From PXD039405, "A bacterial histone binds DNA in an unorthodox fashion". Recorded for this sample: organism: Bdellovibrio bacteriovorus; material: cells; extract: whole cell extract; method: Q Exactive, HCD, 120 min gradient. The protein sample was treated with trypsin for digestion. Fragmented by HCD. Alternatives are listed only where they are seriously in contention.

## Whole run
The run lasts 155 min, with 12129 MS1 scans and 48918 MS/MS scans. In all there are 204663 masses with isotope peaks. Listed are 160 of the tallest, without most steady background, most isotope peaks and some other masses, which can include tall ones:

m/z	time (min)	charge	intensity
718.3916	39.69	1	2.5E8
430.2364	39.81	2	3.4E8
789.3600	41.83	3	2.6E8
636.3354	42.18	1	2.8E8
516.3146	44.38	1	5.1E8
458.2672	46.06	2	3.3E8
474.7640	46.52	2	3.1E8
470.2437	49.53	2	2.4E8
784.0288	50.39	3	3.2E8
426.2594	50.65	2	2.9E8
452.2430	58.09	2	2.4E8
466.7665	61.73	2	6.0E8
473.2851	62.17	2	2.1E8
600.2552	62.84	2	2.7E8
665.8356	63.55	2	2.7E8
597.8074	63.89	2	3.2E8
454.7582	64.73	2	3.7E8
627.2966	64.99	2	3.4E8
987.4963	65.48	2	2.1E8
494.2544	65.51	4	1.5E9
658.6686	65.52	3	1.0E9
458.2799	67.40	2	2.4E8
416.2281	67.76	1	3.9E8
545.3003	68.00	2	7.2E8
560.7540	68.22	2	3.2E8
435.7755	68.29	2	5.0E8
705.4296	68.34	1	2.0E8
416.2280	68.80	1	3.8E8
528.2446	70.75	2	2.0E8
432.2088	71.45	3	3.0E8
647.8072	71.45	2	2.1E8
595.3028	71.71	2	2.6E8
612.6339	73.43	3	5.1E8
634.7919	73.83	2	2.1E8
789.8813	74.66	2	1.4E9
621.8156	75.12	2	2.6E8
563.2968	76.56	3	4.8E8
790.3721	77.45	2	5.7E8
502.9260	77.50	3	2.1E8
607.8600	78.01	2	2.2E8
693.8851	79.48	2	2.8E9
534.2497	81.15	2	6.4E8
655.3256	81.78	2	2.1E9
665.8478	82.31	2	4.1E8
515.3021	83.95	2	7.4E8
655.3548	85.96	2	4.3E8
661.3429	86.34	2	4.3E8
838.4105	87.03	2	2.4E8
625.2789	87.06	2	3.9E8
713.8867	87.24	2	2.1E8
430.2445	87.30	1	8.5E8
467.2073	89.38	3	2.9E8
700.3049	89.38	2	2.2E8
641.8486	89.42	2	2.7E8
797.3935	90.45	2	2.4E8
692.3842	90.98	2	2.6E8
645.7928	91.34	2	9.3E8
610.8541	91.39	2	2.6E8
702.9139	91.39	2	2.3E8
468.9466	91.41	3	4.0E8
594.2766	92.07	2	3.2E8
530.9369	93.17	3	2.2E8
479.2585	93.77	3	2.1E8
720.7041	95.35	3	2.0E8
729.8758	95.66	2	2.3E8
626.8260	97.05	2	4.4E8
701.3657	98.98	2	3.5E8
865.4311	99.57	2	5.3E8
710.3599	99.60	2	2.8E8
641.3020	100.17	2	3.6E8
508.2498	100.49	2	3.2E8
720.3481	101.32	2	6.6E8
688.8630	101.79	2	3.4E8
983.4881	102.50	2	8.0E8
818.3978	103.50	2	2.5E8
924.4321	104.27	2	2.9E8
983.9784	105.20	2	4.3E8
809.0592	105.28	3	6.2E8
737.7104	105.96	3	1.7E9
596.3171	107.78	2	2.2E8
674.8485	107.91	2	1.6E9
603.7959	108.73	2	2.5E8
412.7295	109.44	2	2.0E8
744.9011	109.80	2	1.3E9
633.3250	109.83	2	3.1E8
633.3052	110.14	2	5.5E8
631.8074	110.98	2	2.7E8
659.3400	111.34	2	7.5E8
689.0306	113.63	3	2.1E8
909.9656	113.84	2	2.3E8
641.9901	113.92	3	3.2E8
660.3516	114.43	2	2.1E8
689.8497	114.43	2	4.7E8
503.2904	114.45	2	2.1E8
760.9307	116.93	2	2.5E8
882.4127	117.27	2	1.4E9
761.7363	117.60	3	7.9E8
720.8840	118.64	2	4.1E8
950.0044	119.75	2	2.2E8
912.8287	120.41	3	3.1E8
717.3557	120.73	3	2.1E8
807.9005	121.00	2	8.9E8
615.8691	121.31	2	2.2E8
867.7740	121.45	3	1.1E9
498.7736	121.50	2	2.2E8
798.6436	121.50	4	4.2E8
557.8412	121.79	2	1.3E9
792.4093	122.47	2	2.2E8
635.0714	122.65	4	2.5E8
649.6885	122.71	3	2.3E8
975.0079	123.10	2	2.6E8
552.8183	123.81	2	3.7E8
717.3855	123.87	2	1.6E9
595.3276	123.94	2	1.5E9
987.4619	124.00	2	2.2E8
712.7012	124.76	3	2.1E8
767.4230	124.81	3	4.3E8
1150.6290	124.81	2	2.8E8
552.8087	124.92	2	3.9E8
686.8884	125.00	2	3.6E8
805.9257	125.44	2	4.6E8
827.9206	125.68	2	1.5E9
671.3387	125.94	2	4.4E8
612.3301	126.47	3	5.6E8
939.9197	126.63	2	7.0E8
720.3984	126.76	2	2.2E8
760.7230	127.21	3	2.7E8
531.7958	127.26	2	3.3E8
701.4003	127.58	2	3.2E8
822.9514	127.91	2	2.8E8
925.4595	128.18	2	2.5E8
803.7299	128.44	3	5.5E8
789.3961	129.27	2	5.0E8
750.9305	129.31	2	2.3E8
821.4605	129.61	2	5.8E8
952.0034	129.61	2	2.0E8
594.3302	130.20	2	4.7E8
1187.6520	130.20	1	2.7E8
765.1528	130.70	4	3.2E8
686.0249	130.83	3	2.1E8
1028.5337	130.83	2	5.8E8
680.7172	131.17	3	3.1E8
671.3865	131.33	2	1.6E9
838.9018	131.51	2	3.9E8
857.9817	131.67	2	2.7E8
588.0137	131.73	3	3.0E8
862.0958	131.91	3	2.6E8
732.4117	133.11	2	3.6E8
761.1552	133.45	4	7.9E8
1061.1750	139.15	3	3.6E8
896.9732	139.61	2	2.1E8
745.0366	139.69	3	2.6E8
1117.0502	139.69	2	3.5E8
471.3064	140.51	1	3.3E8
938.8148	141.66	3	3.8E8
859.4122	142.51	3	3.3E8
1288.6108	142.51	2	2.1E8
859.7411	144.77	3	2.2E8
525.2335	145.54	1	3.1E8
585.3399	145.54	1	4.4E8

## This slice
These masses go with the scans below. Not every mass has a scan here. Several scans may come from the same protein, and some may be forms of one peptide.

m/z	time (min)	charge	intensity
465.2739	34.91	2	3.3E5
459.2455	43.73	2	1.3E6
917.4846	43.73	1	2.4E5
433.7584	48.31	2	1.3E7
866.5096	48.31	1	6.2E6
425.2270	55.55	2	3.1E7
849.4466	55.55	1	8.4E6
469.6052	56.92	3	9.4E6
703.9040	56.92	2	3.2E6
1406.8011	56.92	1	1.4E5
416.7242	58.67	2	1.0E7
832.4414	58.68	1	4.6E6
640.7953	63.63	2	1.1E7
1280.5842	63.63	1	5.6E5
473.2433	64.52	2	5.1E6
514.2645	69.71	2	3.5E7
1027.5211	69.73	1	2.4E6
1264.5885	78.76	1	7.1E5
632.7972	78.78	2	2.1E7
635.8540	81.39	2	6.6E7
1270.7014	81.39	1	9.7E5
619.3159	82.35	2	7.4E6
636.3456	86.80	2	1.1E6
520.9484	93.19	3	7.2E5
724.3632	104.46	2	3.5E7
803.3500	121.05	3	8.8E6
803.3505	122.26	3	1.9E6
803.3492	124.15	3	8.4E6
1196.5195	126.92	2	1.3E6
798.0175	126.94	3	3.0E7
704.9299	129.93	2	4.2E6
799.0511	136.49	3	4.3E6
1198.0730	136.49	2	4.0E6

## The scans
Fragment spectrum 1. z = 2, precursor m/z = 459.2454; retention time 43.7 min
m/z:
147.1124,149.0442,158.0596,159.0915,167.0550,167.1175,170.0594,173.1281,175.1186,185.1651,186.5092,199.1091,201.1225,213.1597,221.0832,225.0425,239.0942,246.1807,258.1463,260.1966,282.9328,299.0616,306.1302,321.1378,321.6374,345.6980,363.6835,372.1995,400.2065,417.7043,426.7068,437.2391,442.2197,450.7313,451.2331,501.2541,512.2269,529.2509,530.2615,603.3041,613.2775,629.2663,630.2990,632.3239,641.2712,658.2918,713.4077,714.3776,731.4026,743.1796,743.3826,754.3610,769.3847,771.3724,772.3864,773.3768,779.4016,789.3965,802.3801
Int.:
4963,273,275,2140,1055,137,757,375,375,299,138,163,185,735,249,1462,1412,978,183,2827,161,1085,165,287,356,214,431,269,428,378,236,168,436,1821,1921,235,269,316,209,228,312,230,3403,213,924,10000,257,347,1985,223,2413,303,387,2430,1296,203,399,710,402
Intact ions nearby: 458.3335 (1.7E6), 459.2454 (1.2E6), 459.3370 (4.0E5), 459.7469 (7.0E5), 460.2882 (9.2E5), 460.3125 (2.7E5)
Candidates:
- WGREEIK | near certain
Labelled peaks: {"658.29": "b5", "147.11": "y1", "630.30": "a5", "260.20": "y2", "771.37": "b6", "743.38": "a6", "159.09": "Imm-W", "731.40": "y6", "451.23": "precursor-NH3 2+ iso1", "450.73": "precursor-NH3 2+", "641.27": "b5-NH3", "400.21": "b3", "714.38": "y6-NH3", "529.25": "b4", "321.14": "b5-NH3 2+", "512.23": "b4-NH3", "501.25": "y4-NH3"}

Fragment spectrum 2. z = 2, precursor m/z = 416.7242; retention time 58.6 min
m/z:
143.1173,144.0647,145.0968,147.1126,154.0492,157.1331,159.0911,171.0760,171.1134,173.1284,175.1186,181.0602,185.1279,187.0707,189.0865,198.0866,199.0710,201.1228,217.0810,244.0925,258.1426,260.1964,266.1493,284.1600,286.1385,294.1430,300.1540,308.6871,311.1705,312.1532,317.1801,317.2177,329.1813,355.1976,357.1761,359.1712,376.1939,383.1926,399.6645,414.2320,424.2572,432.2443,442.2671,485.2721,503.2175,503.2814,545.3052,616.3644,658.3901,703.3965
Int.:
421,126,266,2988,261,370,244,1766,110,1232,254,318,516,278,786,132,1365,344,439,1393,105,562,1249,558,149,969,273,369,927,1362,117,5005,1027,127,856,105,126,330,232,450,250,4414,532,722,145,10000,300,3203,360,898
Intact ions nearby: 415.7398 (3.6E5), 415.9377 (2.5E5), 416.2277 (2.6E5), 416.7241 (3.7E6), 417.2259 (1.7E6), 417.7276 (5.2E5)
Candidates:
- ESLADGIK | near certain
Labelled peaks: {"503.28": "y5", "317.22": "y3", "432.24": "y4", "616.36": "y6", "147.11": "y1", "244.09": "internal-ADG", "199.07": "b2-H2O", "312.15": "b3-H2O", "173.13": "internal-SL-CO", "703.40": "y7", "357.18": "internal-LADG", "189.09": "a2", "485.27": "y5-H2O", "260.20": "y2", "185.13": "internal-LA", "414.23": "y4-H2O", "217.08": "b2", "143.12": "internal-GI-CO", "157.13": "internal-LA-CO", "308.69": "y6 2+", "201.12": "internal-SL", "383.19": "b4-H2O", "187.07": "internal-AD", "300.15": "internal-LAD", "286.14": "internal-DGI", "171.11": "internal-GI"}

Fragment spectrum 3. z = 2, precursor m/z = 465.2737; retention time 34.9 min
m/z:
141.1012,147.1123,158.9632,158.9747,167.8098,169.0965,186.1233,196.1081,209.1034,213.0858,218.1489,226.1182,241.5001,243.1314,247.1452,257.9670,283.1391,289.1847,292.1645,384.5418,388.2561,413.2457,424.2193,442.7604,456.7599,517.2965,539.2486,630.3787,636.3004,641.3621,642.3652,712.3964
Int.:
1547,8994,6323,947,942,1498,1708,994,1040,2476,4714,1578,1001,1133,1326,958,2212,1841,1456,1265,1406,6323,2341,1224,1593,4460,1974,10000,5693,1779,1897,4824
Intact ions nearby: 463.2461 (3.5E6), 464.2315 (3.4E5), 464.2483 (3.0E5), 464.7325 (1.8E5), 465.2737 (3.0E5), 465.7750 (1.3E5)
Candidates:
- APTATKAAAK | long shot
Labelled peaks: {"147.11": "y1", "712.40": "b8", "218.15": "y2", "424.22": "b5-H2O", "289.18": "y3", "641.36": "b7", "456.76": "precursor-NH3 2+", "141.10": "a2", "169.10": "b2"}

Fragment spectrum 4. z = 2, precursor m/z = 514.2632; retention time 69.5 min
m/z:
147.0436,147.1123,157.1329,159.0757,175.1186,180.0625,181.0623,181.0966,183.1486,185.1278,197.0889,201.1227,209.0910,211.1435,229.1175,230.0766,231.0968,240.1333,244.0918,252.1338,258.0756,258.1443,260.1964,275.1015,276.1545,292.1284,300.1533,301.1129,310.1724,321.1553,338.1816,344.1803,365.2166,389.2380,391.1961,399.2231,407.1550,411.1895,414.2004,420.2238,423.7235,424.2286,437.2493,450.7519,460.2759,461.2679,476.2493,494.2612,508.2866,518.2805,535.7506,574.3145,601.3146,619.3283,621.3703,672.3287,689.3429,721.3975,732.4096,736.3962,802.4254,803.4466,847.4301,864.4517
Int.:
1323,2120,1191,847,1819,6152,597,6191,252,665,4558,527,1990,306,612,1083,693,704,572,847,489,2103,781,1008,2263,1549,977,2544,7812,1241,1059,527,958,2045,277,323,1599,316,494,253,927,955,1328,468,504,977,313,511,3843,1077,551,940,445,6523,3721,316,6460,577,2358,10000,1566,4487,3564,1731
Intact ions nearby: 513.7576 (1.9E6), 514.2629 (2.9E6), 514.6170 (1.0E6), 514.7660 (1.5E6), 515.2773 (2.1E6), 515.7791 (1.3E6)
Candidates:
- YQDIAVYR | near certain
Labelled peaks: {"736.40": "y6", "508.29": "y4", "621.37": "y5", "847.43": "y7-NH3", "175.12": "y1", "864.45": "y7", "407.16": "b3", "292.13": "b2", "437.25": "y3", "321.16": "y2-NH3", "338.18": "y2", "275.10": "b2-NH3", "300.15": "internal-DIA", "424.23": "y7-H2O 2+ iso1", "423.72": "y7-H2O 2+", "399.22": "internal-DIAV", "672.33": "b6-H2O", "420.22": "y3-NH3"}

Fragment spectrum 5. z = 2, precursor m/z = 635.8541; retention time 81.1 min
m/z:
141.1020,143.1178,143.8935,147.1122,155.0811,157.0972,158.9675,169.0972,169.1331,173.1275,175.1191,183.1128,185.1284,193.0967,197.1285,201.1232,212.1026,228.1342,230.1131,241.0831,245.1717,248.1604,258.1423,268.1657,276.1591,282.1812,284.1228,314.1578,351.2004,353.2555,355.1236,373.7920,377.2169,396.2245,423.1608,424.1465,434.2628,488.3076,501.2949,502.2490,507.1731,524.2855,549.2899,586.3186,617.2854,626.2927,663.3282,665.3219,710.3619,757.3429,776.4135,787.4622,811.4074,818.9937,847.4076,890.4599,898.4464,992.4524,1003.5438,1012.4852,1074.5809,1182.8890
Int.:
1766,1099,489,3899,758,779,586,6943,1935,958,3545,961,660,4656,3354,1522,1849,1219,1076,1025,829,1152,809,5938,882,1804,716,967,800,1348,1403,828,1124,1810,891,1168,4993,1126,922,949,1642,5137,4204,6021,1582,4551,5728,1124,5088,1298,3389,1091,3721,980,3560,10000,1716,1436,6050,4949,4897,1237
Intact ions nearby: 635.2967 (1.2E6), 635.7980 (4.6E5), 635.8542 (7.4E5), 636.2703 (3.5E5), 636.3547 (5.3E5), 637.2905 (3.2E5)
Candidates:
- VPAININDSVTK | near certain
Labelled peaks: {"890.46": "y8", "169.10": "internal-PA", "1003.54": "y9", "586.32": "y11 2+", "268.17": "b3", "663.33": "y6", "434.26": "y4", "1074.58": "y10", "549.29": "y5", "147.11": "y1", "776.41": "y7", "197.13": "b2", "169.13": "a2", "396.22": "internal-PAIN", "282.18": "internal-PAI", "141.10": "internal-PA-CO", "201.12": "internal-VT", "228.13": "internal-IN", "248.16": "y2", "183.11": "internal-VT-H2O", "173.13": "internal-VT-CO", "185.13": "internal-AI"}
Looks chimeric with: QENSTWFTTR, 2+, precursor 635.30. Ions: y1 175.12, y3 377.22, y4 524.29, y5 710.36, y6 811.41, y7 898.45, y8 1012.49

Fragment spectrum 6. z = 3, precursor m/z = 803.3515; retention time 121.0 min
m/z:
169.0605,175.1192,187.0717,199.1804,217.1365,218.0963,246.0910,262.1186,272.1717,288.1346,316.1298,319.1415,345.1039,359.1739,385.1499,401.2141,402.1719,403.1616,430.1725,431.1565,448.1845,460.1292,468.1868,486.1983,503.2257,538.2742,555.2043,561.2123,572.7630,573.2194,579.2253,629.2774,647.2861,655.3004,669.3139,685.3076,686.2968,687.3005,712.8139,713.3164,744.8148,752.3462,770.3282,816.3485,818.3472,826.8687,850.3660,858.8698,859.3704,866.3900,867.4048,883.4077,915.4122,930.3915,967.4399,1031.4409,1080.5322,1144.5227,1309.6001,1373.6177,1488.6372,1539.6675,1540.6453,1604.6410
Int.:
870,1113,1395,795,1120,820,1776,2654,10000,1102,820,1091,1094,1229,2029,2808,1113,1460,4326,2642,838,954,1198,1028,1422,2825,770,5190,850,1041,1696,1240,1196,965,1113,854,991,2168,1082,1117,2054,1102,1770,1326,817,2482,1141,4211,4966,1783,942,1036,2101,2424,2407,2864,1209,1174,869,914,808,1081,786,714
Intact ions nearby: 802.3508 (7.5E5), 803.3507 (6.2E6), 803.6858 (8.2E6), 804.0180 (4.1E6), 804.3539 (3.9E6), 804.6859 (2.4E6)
Candidates:
- EGFNMILDDGGDLTNMM[+15.9949]HEPR | toss-up
- EGFNMILDDGGDLTNM[+15.9949]MHEPR | toss-up
The fragments leave the site open.
Labelled peaks (first sequence): {"272.17": "y2", "561.21": "b5-H2O", "859.37": "y15 2+ iso1", "430.17": "b4-H2O", "858.87": "y15 2+", "1031.44": "y8", "538.27": "y4", "401.21": "y3", "262.12": "internal-FN", "431.16": "b4-NH3", "826.87": "y15-CH4SO 2+", "930.39": "y7", "967.44": "y8-CH4SO", "687.30": "y12 2+", "915.41": "y16 2+", "744.81": "y13 2+", "866.39": "y7-CH4SO", "246.09": "internal-NM", "579.23": "b5", "187.07": "b2", "816.35": "y6", "359.17": "internal-NMI", "1080.53": "y9-CH4SO", "1144.52": "y9", "713.32": "y13-CH4SO 2+ iso1", "175.12": "y1", "752.35": "y6-CH4SO", "345.10": "internal-DDGG", "319.14": "internal-GFN", "712.81": "y13-CH4SO 2+", "883.41": "y16-CH4SO 2+", "655.30": "y12-CH4SO 2+", "169.06": "b2-H2O", "1309.60": "y12-CH4SO", "685.31": "y5", "572.76": "y9 2+", "448.18": "b4", "316.13": "b3-H2O", "218.10": "internal-NM-CO"}

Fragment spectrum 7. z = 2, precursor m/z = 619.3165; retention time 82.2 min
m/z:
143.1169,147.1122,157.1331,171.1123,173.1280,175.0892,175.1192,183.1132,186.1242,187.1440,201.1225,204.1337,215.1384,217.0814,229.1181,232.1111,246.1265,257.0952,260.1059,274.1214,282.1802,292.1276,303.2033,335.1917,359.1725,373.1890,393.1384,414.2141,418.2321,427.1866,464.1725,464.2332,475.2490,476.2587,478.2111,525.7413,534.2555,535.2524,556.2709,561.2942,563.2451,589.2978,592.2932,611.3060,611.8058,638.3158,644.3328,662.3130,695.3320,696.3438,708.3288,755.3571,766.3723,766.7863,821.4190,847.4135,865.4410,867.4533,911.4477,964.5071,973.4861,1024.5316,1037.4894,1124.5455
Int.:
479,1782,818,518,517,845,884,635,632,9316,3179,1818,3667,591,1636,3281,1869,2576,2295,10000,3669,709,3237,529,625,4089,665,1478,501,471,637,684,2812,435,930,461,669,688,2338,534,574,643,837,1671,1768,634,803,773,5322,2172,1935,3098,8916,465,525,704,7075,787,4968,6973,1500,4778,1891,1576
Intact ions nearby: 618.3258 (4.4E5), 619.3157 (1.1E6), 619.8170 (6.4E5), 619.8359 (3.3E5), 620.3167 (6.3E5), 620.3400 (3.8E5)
Candidates:
- IC[+57.0215]VVAGYGDVGK | near certain
Labelled peaks: {"274.12": "b2", "766.37": "y8", "865.44": "y9", "964.51": "y10", "695.33": "y7", "373.19": "b3", "232.11": "internal-C[+57.0215]V-CO", "303.20": "y3", "475.25": "y5", "260.11": "internal-C[+57.0215]V", "246.13": "a2", "204.13": "y2", "147.11": "y1", "1124.55": "y11", "292.13": "internal-AGY", "393.14": "internal-GYGD", "638.32": "y6", "186.12": "y2-H2O", "359.17": "internal-C[+57.0215]VV", "171.11": "internal-VA", "418.23": "y4", "143.12": "internal-VA-CO"}
Looks chimeric with: TILGVYQETSK, 2+, precursor 619.84. Ions: b2 215.14, y3 335.19, y4 464.23, y5 592.29, y6 755.36, y8 911.45, y9 1024.53

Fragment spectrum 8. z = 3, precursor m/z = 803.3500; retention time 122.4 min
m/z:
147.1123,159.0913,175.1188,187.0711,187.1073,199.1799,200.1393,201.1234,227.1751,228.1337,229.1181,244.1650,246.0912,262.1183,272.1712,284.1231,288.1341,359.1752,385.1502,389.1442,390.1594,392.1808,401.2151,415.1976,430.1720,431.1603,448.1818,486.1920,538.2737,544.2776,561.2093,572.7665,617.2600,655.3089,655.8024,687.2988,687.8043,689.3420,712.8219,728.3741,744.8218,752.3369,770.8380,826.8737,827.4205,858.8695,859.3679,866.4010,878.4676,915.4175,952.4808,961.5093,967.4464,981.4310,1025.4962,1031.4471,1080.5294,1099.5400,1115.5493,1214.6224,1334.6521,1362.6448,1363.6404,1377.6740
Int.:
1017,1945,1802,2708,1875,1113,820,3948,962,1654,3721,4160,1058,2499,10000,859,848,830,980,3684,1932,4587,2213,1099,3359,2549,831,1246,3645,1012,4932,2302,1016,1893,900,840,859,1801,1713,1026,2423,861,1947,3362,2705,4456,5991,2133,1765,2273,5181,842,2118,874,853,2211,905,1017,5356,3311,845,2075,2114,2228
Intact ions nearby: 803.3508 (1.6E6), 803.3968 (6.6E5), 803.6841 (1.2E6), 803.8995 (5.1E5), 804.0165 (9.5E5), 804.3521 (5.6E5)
Candidates:
- EGFNMILDDGGDLTNM[+15.9949]MHEPR | likely
- EGFNMILDDGGDLTNMM[+15.9949]HEPR | long shot
The fragments leave the site open.
Labelled peaks (first sequence): {"272.17": "y2", "859.37": "y15 2+ iso1", "561.21": "b5-H2O", "858.87": "y15 2+", "538.27": "y4", "826.87": "y15-CH4SO 2+", "430.17": "b4-H2O", "187.07": "b2", "431.16": "b4-NH3", "744.82": "y13 2+", "572.77": "y9 2+", "915.42": "y16 2+", "401.22": "y3", "1031.45": "y8", "967.45": "y8-CH4SO", "175.12": "y1", "1080.53": "y9-CH4SO", "687.80": "y12 2+ iso1", "687.30": "y12 2+", "448.18": "b4", "359.18": "internal-NMI"}

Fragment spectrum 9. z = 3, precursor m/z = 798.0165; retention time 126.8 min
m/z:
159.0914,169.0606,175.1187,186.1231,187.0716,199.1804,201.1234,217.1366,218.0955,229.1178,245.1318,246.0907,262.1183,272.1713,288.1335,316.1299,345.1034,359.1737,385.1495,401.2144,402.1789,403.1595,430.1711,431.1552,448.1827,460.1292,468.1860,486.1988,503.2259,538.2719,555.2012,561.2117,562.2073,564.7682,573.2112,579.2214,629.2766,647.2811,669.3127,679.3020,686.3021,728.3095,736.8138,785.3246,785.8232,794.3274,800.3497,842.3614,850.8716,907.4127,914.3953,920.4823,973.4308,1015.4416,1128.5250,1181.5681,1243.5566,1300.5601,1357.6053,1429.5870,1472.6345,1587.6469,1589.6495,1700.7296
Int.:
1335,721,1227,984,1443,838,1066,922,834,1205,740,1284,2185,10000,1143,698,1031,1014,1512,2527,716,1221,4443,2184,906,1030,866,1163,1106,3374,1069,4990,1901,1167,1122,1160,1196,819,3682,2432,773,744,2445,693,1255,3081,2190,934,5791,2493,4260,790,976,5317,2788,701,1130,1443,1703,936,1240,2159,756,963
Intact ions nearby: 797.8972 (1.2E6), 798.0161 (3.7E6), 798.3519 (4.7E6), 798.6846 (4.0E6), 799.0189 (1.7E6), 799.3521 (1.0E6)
Candidates:
- EGFNMILDDGGDLTNMMHEPR | near certain
Labelled peaks: {"272.17": "y2", "850.87": "y15 2+", "1015.44": "y8", "561.21": "b5-H2O", "430.17": "b4-H2O", "914.40": "y7", "669.31": "y5", "538.27": "y4", "794.33": "y14 2+", "1128.53": "y9", "401.21": "y3", "907.41": "y16 2+", "736.81": "y13 2+", "679.30": "y12 2+", "800.35": "y6", "262.12": "internal-FN", "431.16": "b4-NH3", "1587.65": "y14", "1357.61": "y12", "187.07": "b2", "246.09": "internal-NM", "785.82": "y14-NH3 2+", "1472.63": "y13", "175.12": "y1", "229.12": "internal-LD", "564.77": "y9 2+", "579.22": "b5", "1243.56": "y10", "201.12": "internal-LD-CO", "345.10": "internal-DDGG", "359.17": "internal-NMI", "1700.73": "y15", "842.36": "y15-NH3 2+", "217.14": "internal-MI-CO", "448.18": "b4", "218.10": "internal-NM-CO", "728.31": "y13-NH3 2+", "245.13": "internal-MI", "169.06": "b2-H2O", "316.13": "b3-H2O", "785.32": "y14-H2O 2+"}

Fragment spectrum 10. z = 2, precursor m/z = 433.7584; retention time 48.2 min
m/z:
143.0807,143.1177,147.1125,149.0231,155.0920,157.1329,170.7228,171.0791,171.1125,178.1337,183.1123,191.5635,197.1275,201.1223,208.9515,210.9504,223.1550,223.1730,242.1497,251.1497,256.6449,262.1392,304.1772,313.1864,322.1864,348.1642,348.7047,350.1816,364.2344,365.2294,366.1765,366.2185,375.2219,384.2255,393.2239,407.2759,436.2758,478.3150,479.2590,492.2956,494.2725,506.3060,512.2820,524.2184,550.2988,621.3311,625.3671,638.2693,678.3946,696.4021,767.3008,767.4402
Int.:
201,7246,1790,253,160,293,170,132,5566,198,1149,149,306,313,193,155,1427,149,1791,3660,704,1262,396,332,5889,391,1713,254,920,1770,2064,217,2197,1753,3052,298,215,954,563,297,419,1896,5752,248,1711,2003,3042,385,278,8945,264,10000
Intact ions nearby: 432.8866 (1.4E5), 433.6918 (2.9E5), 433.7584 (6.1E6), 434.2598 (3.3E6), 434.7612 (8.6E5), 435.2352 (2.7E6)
Candidates:
- VAALHLDK | near certain
Labelled peaks: {"767.44": "y7", "696.40": "y6", "143.12": "a2", "322.19": "internal-ALH", "512.28": "y4", "171.11": "b2", "251.15": "internal-LH", "393.22": "internal-AALH", "625.37": "y5", "375.22": "y3", "366.18": "internal-HLD", "242.15": "b3", "147.11": "y1", "384.23": "y7 2+", "348.70": "y6 2+", "223.16": "internal-LH-CO", "262.14": "y2", "364.23": "internal-LHL", "256.64": "y4 2+", "479.26": "internal-LHLD", "494.27": "y4-H2O", "313.19": "y5 2+", "492.30": "b5", "678.39": "y6-H2O", "143.08": "internal-AA"}

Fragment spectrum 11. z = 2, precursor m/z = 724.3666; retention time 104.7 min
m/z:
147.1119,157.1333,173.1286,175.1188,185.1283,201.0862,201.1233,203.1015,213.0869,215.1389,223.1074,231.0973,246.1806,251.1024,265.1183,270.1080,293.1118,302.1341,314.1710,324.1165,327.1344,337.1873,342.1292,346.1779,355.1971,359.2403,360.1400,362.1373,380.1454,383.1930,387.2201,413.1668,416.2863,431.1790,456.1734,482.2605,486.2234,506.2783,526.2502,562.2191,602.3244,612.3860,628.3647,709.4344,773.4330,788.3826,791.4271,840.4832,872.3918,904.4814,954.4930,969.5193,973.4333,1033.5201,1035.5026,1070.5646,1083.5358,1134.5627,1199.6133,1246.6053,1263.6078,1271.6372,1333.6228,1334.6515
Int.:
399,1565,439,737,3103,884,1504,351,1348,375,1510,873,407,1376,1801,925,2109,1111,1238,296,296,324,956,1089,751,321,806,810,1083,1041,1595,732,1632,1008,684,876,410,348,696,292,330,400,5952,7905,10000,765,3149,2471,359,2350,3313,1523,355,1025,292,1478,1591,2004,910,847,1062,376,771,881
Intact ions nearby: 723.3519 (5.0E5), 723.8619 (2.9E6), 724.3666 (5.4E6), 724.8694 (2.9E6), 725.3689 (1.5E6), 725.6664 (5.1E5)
Candidates:
- IAETEMPGLM[+15.9949]ALR | near certain
Labelled peaks: {"773.43": "y7", "709.43": "y7-CH4SO", "185.13": "b2", "904.48": "y8", "1134.56": "y10", "387.22": "y7 2+", "157.13": "a2", "969.52": "y9-CH4SO", "1070.56": "y10-CH4SO", "314.17": "b3", "302.13": "internal-AET", "1263.61": "y11", "1033.52": "y9", "431.18": "internal-AETE", "342.13": "internal-ETE-H2O", "1199.61": "y11-CH4SO", "1334.65": "y12", "362.14": "internal-TEM", "360.14": "internal-ETE", "175.12": "y1", "526.25": "b5-H2O", "612.39": "y6-CH4SO", "506.28": "y4", "359.24": "y3"}

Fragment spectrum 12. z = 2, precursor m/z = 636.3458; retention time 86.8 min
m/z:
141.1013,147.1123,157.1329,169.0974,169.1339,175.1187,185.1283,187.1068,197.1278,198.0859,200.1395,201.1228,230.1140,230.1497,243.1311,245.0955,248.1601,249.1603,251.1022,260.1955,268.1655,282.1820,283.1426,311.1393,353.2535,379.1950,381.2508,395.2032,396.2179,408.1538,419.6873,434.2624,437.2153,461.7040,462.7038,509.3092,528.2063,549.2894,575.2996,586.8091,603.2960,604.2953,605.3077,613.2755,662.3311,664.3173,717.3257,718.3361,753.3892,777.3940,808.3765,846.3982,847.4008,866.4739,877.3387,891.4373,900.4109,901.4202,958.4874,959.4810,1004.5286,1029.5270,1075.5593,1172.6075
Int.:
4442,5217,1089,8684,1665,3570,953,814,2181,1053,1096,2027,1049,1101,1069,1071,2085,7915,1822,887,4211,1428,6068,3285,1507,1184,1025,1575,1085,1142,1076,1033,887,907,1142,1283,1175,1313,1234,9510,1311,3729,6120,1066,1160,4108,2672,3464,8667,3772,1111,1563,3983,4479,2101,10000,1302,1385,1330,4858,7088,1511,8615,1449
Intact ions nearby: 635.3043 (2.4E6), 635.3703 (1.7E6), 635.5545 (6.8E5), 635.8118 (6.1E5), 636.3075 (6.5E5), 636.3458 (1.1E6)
Compared with scan 5, the neutral mass is about 0.98 Da heavier. The peaks in common include that scan's b2, b3, y1, y2, y4 and y5. Shifted by that mass: scan 5's y6 to 664.32, y7 to 777.39, y8 to 891.44, y9 to 1004.53, y10 to 1075.56.
Candidates:
- VPAININ[+0.9840]DSVTK | near certain
Labelled peaks: {"891.44": "y8", "586.81": "y11 2+", "1075.56": "y10", "1004.53": "y9", "147.11": "y1", "268.17": "b3", "664.32": "y6", "777.39": "y7", "197.13": "b2", "248.16": "y2", "169.13": "a2", "353.25": "a4", "1172.61": "y11", "282.18": "internal-PAI", "549.29": "y5", "509.31": "internal-PAINI", "230.15": "y2-H2O", "434.26": "y4", "381.25": "b4", "437.22": "y8-H2O 2+"}

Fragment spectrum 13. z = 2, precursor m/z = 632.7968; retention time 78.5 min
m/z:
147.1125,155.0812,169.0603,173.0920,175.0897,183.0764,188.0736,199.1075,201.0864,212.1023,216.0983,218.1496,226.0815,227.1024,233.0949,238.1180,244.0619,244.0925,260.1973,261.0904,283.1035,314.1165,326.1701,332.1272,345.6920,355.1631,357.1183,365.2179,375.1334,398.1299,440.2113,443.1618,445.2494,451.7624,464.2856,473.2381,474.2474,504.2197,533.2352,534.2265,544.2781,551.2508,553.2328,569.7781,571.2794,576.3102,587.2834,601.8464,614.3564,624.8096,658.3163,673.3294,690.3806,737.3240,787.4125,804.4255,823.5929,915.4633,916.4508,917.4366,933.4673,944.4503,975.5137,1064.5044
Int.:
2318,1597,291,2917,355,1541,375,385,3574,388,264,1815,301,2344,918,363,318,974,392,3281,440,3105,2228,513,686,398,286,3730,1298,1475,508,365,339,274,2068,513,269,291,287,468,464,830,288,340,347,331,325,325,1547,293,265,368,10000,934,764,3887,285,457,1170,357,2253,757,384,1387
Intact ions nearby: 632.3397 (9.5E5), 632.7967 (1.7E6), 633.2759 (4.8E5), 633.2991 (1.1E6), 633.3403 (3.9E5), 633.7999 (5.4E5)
Candidates:
- EAMENPEVFAK | near certain
Labelled peaks: {"690.38": "y6", "804.43": "y7", "365.22": "y3", "201.09": "b2", "261.09": "internal-ME", "314.12": "b3-H2O", "173.09": "a2", "227.10": "internal-PE", "147.11": "y1", "933.47": "y8", "326.17": "internal-PEV", "464.29": "y4", "218.15": "y2", "183.08": "b2-H2O", "1064.50": "y9", "375.13": "internal-MEN", "244.09": "internal-EN", "233.09": "internal-ME-CO", "345.69": "y6 2+", "332.13": "b3", "473.24": "internal-PEVF", "440.21": "internal-NPEV", "544.28": "internal-PEVFA", "915.46": "y8-H2O", "212.10": "internal-NP", "199.11": "internal-PE-CO", "443.16": "b4-H2O", "226.08": "internal-EN-H2O", "216.10": "internal-EN-CO"}

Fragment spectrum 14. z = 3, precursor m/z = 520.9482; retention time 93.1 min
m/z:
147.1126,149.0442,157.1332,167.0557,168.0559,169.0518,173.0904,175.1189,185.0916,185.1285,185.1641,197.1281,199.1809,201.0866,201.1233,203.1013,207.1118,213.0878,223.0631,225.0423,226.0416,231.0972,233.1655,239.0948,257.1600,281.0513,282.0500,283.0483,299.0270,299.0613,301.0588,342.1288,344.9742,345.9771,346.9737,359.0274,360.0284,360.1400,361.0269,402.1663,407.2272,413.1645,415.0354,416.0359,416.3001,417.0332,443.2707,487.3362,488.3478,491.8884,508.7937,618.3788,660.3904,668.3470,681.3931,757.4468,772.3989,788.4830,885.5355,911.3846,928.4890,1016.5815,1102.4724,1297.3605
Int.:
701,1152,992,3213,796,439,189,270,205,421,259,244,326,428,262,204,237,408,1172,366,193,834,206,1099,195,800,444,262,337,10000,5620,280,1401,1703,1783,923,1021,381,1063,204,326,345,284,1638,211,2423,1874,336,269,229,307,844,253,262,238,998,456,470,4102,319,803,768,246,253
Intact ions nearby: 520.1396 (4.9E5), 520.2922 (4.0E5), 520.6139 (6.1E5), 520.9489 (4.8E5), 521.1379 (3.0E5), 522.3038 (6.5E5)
Candidates:
- IAETEMPGLMALRK picked at isotope +1 | near certain
Labelled peaks: {"885.54": "y8", "443.27": "y8 2+", "157.13": "a2", "618.38": "y5", "1016.58": "y9", "147.11": "y1", "788.48": "y7", "185.13": "b2", "487.34": "y4", "508.79": "y9 2+", "416.30": "y3"}

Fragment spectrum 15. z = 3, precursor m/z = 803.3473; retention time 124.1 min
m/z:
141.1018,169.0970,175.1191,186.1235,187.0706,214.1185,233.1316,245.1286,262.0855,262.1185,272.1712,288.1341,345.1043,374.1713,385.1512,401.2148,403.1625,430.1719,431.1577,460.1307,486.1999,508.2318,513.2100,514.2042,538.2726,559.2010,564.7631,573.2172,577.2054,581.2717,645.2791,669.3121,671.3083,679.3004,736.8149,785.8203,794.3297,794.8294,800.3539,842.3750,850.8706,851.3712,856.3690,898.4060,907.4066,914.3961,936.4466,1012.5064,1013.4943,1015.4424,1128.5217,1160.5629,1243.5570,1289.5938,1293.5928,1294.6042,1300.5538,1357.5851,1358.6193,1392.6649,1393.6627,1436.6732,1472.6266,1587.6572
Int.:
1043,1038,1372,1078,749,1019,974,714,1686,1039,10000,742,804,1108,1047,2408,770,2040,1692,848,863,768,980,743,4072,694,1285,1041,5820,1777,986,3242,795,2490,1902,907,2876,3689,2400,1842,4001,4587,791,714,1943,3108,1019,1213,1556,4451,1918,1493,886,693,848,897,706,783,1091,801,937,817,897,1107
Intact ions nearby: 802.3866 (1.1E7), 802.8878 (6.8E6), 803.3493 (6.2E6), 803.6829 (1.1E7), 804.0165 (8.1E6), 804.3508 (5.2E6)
Compared with scan 9, this peptide measures about 15.99 Da heavier. Recurring here: that scan's y12, y12 2+, y13, y13 2+, y14, y14 2+, y15 2+ and y16 2+.
Candidates:
- EGFNM[+15.9949]ILDDGGDLTNMMHEPR | near certain
Labelled peaks: {"272.17": "y2", "577.21": "b5-H2O", "851.37": "y15 2+ iso1", "1015.44": "y8", "538.27": "y4", "850.87": "y15 2+", "794.83": "y14 2+ iso1", "669.31": "y5", "914.40": "y7", "794.33": "y14 2+", "679.30": "y12 2+", "401.21": "y3", "800.35": "y6", "430.17": "b4-H2O", "907.41": "y16 2+", "1128.52": "y9", "736.81": "y13 2+", "431.16": "b4-NH3", "262.09": "internal-NM[+15.9949]", "175.12": "y1", "564.76": "y9 2+", "1587.66": "y14", "262.12": "internal-FN", "785.82": "y14-NH3 2+", "1472.63": "y13", "1243.56": "y10", "345.10": "internal-DDGG", "1357.59": "y12", "508.23": "y8 2+", "187.07": "b2", "898.41": "y16-H2O 2+"}

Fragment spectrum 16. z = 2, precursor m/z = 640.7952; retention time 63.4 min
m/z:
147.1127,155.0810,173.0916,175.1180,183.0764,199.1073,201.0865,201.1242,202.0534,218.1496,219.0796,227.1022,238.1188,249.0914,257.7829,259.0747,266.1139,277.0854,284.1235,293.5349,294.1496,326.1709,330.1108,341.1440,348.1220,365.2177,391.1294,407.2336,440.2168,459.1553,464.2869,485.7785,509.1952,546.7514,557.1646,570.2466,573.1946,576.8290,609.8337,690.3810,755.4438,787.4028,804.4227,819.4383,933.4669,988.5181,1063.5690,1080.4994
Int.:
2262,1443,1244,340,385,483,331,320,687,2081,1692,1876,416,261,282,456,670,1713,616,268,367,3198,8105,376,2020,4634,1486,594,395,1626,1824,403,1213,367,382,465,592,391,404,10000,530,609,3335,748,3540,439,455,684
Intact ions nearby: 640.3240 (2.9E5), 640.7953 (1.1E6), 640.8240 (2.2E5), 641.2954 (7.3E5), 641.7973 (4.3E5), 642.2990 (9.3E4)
Relative to scan 13, the neutral mass is about 16.00 Da heavier. Recurring here: scan 13's b2, y1, y2, y3, y4, y6, y7 and y8. Shifted by that mass: scan 13's b3 to 348.12, y9 to 1080.50.
Candidates:
- EAM[+15.9949]ENPEVFAK | near certain
Labelled peaks: {"690.38": "y6", "330.11": "b3-H2O", "365.22": "y3", "933.47": "y8", "804.42": "y7", "326.17": "internal-PEV", "147.11": "y1", "218.15": "y2", "348.12": "b3", "227.10": "internal-PE", "464.29": "y4", "277.09": "internal-M[+15.9949]E", "219.08": "internal-AM[+15.9949]", "459.16": "b4-H2O", "391.13": "internal-M[+15.9949]EN", "173.09": "a2", "1080.50": "y9", "284.12": "b3-CH4SO", "787.40": "y7-NH3", "573.19": "b5-H2O", "199.11": "internal-PE-CO", "259.07": "internal-M[+15.9949]E-H2O", "440.22": "internal-NPEV", "183.08": "b2-H2O", "341.14": "internal-ENP", "201.09": "b2", "201.12": "y2-NH3", "249.09": "internal-M[+15.9949]E-CO"}

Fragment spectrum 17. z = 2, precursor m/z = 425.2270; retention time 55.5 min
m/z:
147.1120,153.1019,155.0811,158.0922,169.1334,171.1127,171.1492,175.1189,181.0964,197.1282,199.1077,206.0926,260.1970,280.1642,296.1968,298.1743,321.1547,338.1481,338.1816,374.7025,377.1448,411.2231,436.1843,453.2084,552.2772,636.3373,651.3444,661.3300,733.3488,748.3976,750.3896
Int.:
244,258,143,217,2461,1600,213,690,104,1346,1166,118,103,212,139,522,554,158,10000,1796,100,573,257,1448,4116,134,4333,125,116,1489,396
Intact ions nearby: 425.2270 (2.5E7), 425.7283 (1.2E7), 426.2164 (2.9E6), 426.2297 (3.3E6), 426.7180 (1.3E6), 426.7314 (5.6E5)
Candidates:
- TPVVDYR | near certain
Labelled peaks: {"338.18": "y2", "651.34": "y5", "552.28": "y4", "169.13": "internal-PV-CO", "374.70": "y6 2+", "171.11": "a2", "748.40": "y6", "453.21": "y3", "197.13": "internal-PV", "199.11": "b2", "175.12": "y1", "411.22": "internal-PVVD", "321.15": "y2-NH3", "298.17": "b3", "436.18": "y3-NH3", "158.09": "y1-NH3", "280.16": "b3-H2O", "296.20": "internal-PVV", "181.10": "b2-H2O"}

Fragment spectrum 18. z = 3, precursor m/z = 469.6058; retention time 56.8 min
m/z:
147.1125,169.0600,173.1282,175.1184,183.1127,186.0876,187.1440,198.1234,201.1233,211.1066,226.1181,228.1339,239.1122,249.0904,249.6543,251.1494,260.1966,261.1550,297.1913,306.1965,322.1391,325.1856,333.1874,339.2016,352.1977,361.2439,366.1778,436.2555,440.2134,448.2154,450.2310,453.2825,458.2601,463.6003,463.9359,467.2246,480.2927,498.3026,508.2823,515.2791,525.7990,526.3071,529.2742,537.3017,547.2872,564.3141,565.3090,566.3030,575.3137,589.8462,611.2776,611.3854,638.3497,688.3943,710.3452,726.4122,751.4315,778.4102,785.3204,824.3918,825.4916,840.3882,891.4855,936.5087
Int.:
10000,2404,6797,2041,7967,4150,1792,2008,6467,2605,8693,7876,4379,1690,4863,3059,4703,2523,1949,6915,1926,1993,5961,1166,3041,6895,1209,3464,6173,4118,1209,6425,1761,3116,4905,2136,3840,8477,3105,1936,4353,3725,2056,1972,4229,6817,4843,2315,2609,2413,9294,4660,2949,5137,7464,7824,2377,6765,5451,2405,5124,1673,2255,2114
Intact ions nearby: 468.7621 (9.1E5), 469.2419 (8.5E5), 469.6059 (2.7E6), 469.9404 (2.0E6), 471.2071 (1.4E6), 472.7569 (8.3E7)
Candidates:
- EVKPQVDIHTLK | near certain
Labelled peaks: {"147.11": "y1", "226.12": "internal-PQ", "498.30": "y4", "228.13": "internal-QV", "726.41": "y6", "306.20": "y5 2+", "361.24": "y3", "564.31": "b5-H2O", "778.41": "b7-H2O", "201.12": "a2", "453.28": "internal-VKPQ", "440.21": "internal-PQVD", "463.94": "precursor-H2O 3+ iso1", "249.65": "y4 2+", "260.20": "y2", "611.39": "y5", "239.11": "internal-HT", "525.80": "y9 2+", "480.29": "y4-H2O", "436.26": "b4-H2O", "463.60": "precursor-H2O 3+", "251.15": "internal-IH", "352.20": "internal-IHT", "211.11": "b2-H2O", "589.85": "y10 2+", "891.49": "b8-H2O", "467.22": "internal-DIHT", "936.51": "y8-NH3", "198.12": "internal-PQ-CO", "325.19": "internal-PQV", "297.19": "y5-H2O 2+", "366.18": "internal-DIH", "339.20": "b3-H2O"}

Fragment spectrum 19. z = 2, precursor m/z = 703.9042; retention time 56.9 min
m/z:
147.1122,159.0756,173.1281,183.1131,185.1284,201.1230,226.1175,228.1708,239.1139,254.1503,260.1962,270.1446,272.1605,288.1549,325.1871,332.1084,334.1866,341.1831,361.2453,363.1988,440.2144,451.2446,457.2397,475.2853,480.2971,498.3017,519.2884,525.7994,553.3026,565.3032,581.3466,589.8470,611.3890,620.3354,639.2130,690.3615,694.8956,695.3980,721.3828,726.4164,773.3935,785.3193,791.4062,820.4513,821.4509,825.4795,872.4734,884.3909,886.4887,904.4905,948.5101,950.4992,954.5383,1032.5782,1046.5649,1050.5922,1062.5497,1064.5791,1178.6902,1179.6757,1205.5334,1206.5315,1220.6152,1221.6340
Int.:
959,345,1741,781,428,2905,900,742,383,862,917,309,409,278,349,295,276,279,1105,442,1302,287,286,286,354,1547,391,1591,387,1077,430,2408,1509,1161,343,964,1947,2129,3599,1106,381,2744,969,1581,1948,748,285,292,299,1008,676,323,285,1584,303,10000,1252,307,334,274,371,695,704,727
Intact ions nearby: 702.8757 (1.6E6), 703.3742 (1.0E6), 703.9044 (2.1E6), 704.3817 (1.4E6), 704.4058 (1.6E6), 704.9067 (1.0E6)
The same neutral mass as scan 18, at another charge and at about the same time. Recurring here: that scan's y1, y2, y3, y4, y5, y6, y9 2+ and y10 2+.
Candidates:
- EVKPQVDIHTLK | near certain
Labelled peaks: {"1050.59": "y9", "201.12": "a2", "589.85": "y10 2+", "695.40": "precursor-NH3 2+", "694.90": "precursor-H2O 2+", "525.80": "y9 2+", "1032.58": "y9-H2O", "498.30": "y4", "611.39": "y5", "440.21": "internal-PQVD", "726.42": "y6", "361.25": "y3", "565.30": "b5-NH3", "147.11": "y1", "260.20": "y2", "226.12": "internal-PQ", "825.48": "y7", "228.17": "internal-VK", "239.11": "internal-HT", "480.30": "y4-H2O", "325.19": "internal-PQV", "1178.69": "y10", "1046.56": "b9"}
Looks chimeric with: IASANQVTTGVTSR, 2+, precursor 702.88. Ions: b2 185.13, b3 272.16, y3 363.20, b5 457.24, y5 519.29, y6 620.34, y7 721.38, y8 820.45, y9 948.51, y10 1062.55, y12 1220.62

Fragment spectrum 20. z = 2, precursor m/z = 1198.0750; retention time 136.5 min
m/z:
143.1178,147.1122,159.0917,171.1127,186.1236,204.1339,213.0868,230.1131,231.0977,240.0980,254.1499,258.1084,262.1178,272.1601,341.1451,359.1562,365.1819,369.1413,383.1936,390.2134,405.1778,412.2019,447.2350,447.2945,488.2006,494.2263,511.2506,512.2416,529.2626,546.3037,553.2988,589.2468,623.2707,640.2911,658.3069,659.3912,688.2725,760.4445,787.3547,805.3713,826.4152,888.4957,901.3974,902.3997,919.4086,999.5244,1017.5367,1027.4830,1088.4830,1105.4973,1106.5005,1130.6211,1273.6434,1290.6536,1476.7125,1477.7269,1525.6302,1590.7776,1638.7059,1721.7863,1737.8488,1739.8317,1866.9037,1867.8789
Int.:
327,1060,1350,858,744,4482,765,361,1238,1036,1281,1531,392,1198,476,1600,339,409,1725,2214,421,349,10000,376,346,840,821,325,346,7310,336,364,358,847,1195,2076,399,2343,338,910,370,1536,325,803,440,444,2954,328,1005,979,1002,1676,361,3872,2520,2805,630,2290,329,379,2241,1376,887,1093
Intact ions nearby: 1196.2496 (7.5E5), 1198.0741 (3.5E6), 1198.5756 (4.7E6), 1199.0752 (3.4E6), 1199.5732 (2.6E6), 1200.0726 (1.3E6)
Candidates:
- GLTEQEFNWC[+57.0215]IEQTIVGWGK | near certain
Labelled peaks: {"447.24": "y4", "546.30": "y5", "204.13": "y2", "1290.65": "y11", "1017.54": "y9", "1477.73": "y12 iso1", "1476.71": "y12", "760.44": "y7", "1590.78": "y13", "1737.85": "y14", "390.21": "y3", "659.39": "y6", "383.19": "b4-H2O", "1130.62": "y10", "359.16": "internal-TEQ", "888.50": "y8", "258.11": "internal-EQ", "159.09": "Imm-W", "254.15": "b3-H2O", "231.10": "internal-TE", "272.16": "b3", "658.31": "b6", "147.11": "y1", "240.10": "internal-EQ-H2O", "1088.48": "b9-NH3", "1106.50": "b9 iso1", "1105.50": "b9", "805.37": "b7", "1866.90": "y15", "171.11": "b2", "640.29": "b6-H2O", "511.25": "b5-H2O", "902.40": "b8-NH3", "213.09": "internal-TE-H2O", "186.12": "y2-H2O", "341.15": "internal-TEQ-H2O", "999.52": "y9-H2O", "919.41": "b8", "405.18": "internal-QEF", "262.12": "internal-FN", "589.25": "internal-WC[+57.0215]IE", "230.11": "internal-QT", "488.20": "internal-TEQE", "529.26": "b5", "787.35": "b7-H2O", "143.12": "a2", "512.24": "b5-NH3", "901.40": "b8-H2O"}

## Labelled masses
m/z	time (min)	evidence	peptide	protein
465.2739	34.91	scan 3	APTATKAAAK (only a guess)	a variant or close relative of ahcY, if the peptide is right
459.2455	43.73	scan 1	WGREEIK	ahcY
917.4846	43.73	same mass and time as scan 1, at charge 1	WGREEIK	ahcY
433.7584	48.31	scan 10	VAALHLDK	ahcY
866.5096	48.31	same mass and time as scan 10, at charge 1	VAALHLDK	ahcY
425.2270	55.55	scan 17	TPVVDYR	ahcY
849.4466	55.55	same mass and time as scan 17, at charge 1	TPVVDYR	ahcY
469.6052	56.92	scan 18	EVKPQVDIHTLK	ahcY
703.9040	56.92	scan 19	EVKPQVDIHTLK	ahcY
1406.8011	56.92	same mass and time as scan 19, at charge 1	EVKPQVDIHTLK	ahcY
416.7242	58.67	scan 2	ESLADGIK	ahcY
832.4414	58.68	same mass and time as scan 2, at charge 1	ESLADGIK	ahcY
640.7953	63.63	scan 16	EAM[+15.9949]ENPEVFAK	ahcY
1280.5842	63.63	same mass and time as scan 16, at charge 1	EAM[+15.9949]ENPEVFAK	ahcY
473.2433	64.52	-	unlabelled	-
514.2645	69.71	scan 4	YQDIAVYR	ahcY
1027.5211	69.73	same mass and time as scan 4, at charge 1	YQDIAVYR	ahcY
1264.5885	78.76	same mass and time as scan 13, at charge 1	EAMENPEVFAK	ahcY
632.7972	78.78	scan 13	EAMENPEVFAK	ahcY
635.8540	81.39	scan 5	VPAININDSVTK	ahcY
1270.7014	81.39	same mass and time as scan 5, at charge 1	VPAININDSVTK	ahcY
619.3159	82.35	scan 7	IC[+57.0215]VVAGYGDVGK	ahcY
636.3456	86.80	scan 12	VPAININ[+0.9840]DSVTK	ahcY
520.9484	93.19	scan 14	IAETEMPGLMALRK picked at isotope +1	ahcY
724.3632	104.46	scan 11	IAETEMPGLM[+15.9949]ALR	ahcY
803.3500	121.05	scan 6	EGFNMILDDGGDLTNMM[+15.9949]HEPR (site uncertain)	ahcY
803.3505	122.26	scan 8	EGFNMILDDGGDLTNM[+15.9949]MHEPR (site uncertain)	ahcY
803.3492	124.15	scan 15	EGFNM[+15.9949]ILDDGGDLTNMMHEPR	ahcY
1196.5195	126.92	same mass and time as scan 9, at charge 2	EGFNMILDDGGDLTNMMHEPR	ahcY
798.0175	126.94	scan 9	EGFNMILDDGGDLTNMMHEPR	ahcY
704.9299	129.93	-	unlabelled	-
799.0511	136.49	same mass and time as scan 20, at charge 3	GLTEQEFNWC[+57.0215]IEQTIVGWGK	ahcY
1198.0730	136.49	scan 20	GLTEQEFNWC[+57.0215]IEQTIVGWGK	ahcY

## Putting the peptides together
- Scans 1, 2, 4, 5, 6, 7, 8, 9, 10, 11, 12, 13, 14, 15, 16, 17, 18, 19 and 20: 13 peptides of Adenosylhomocysteinase (ahcY, Q6MNC0). These scans cover residues 19-25, 29-39, 43-63, 130-170, 203-214, 225-232, 243-254, 347-358, 406-413 and 422-429 of its 460 residues. Scan 3 may belong here too.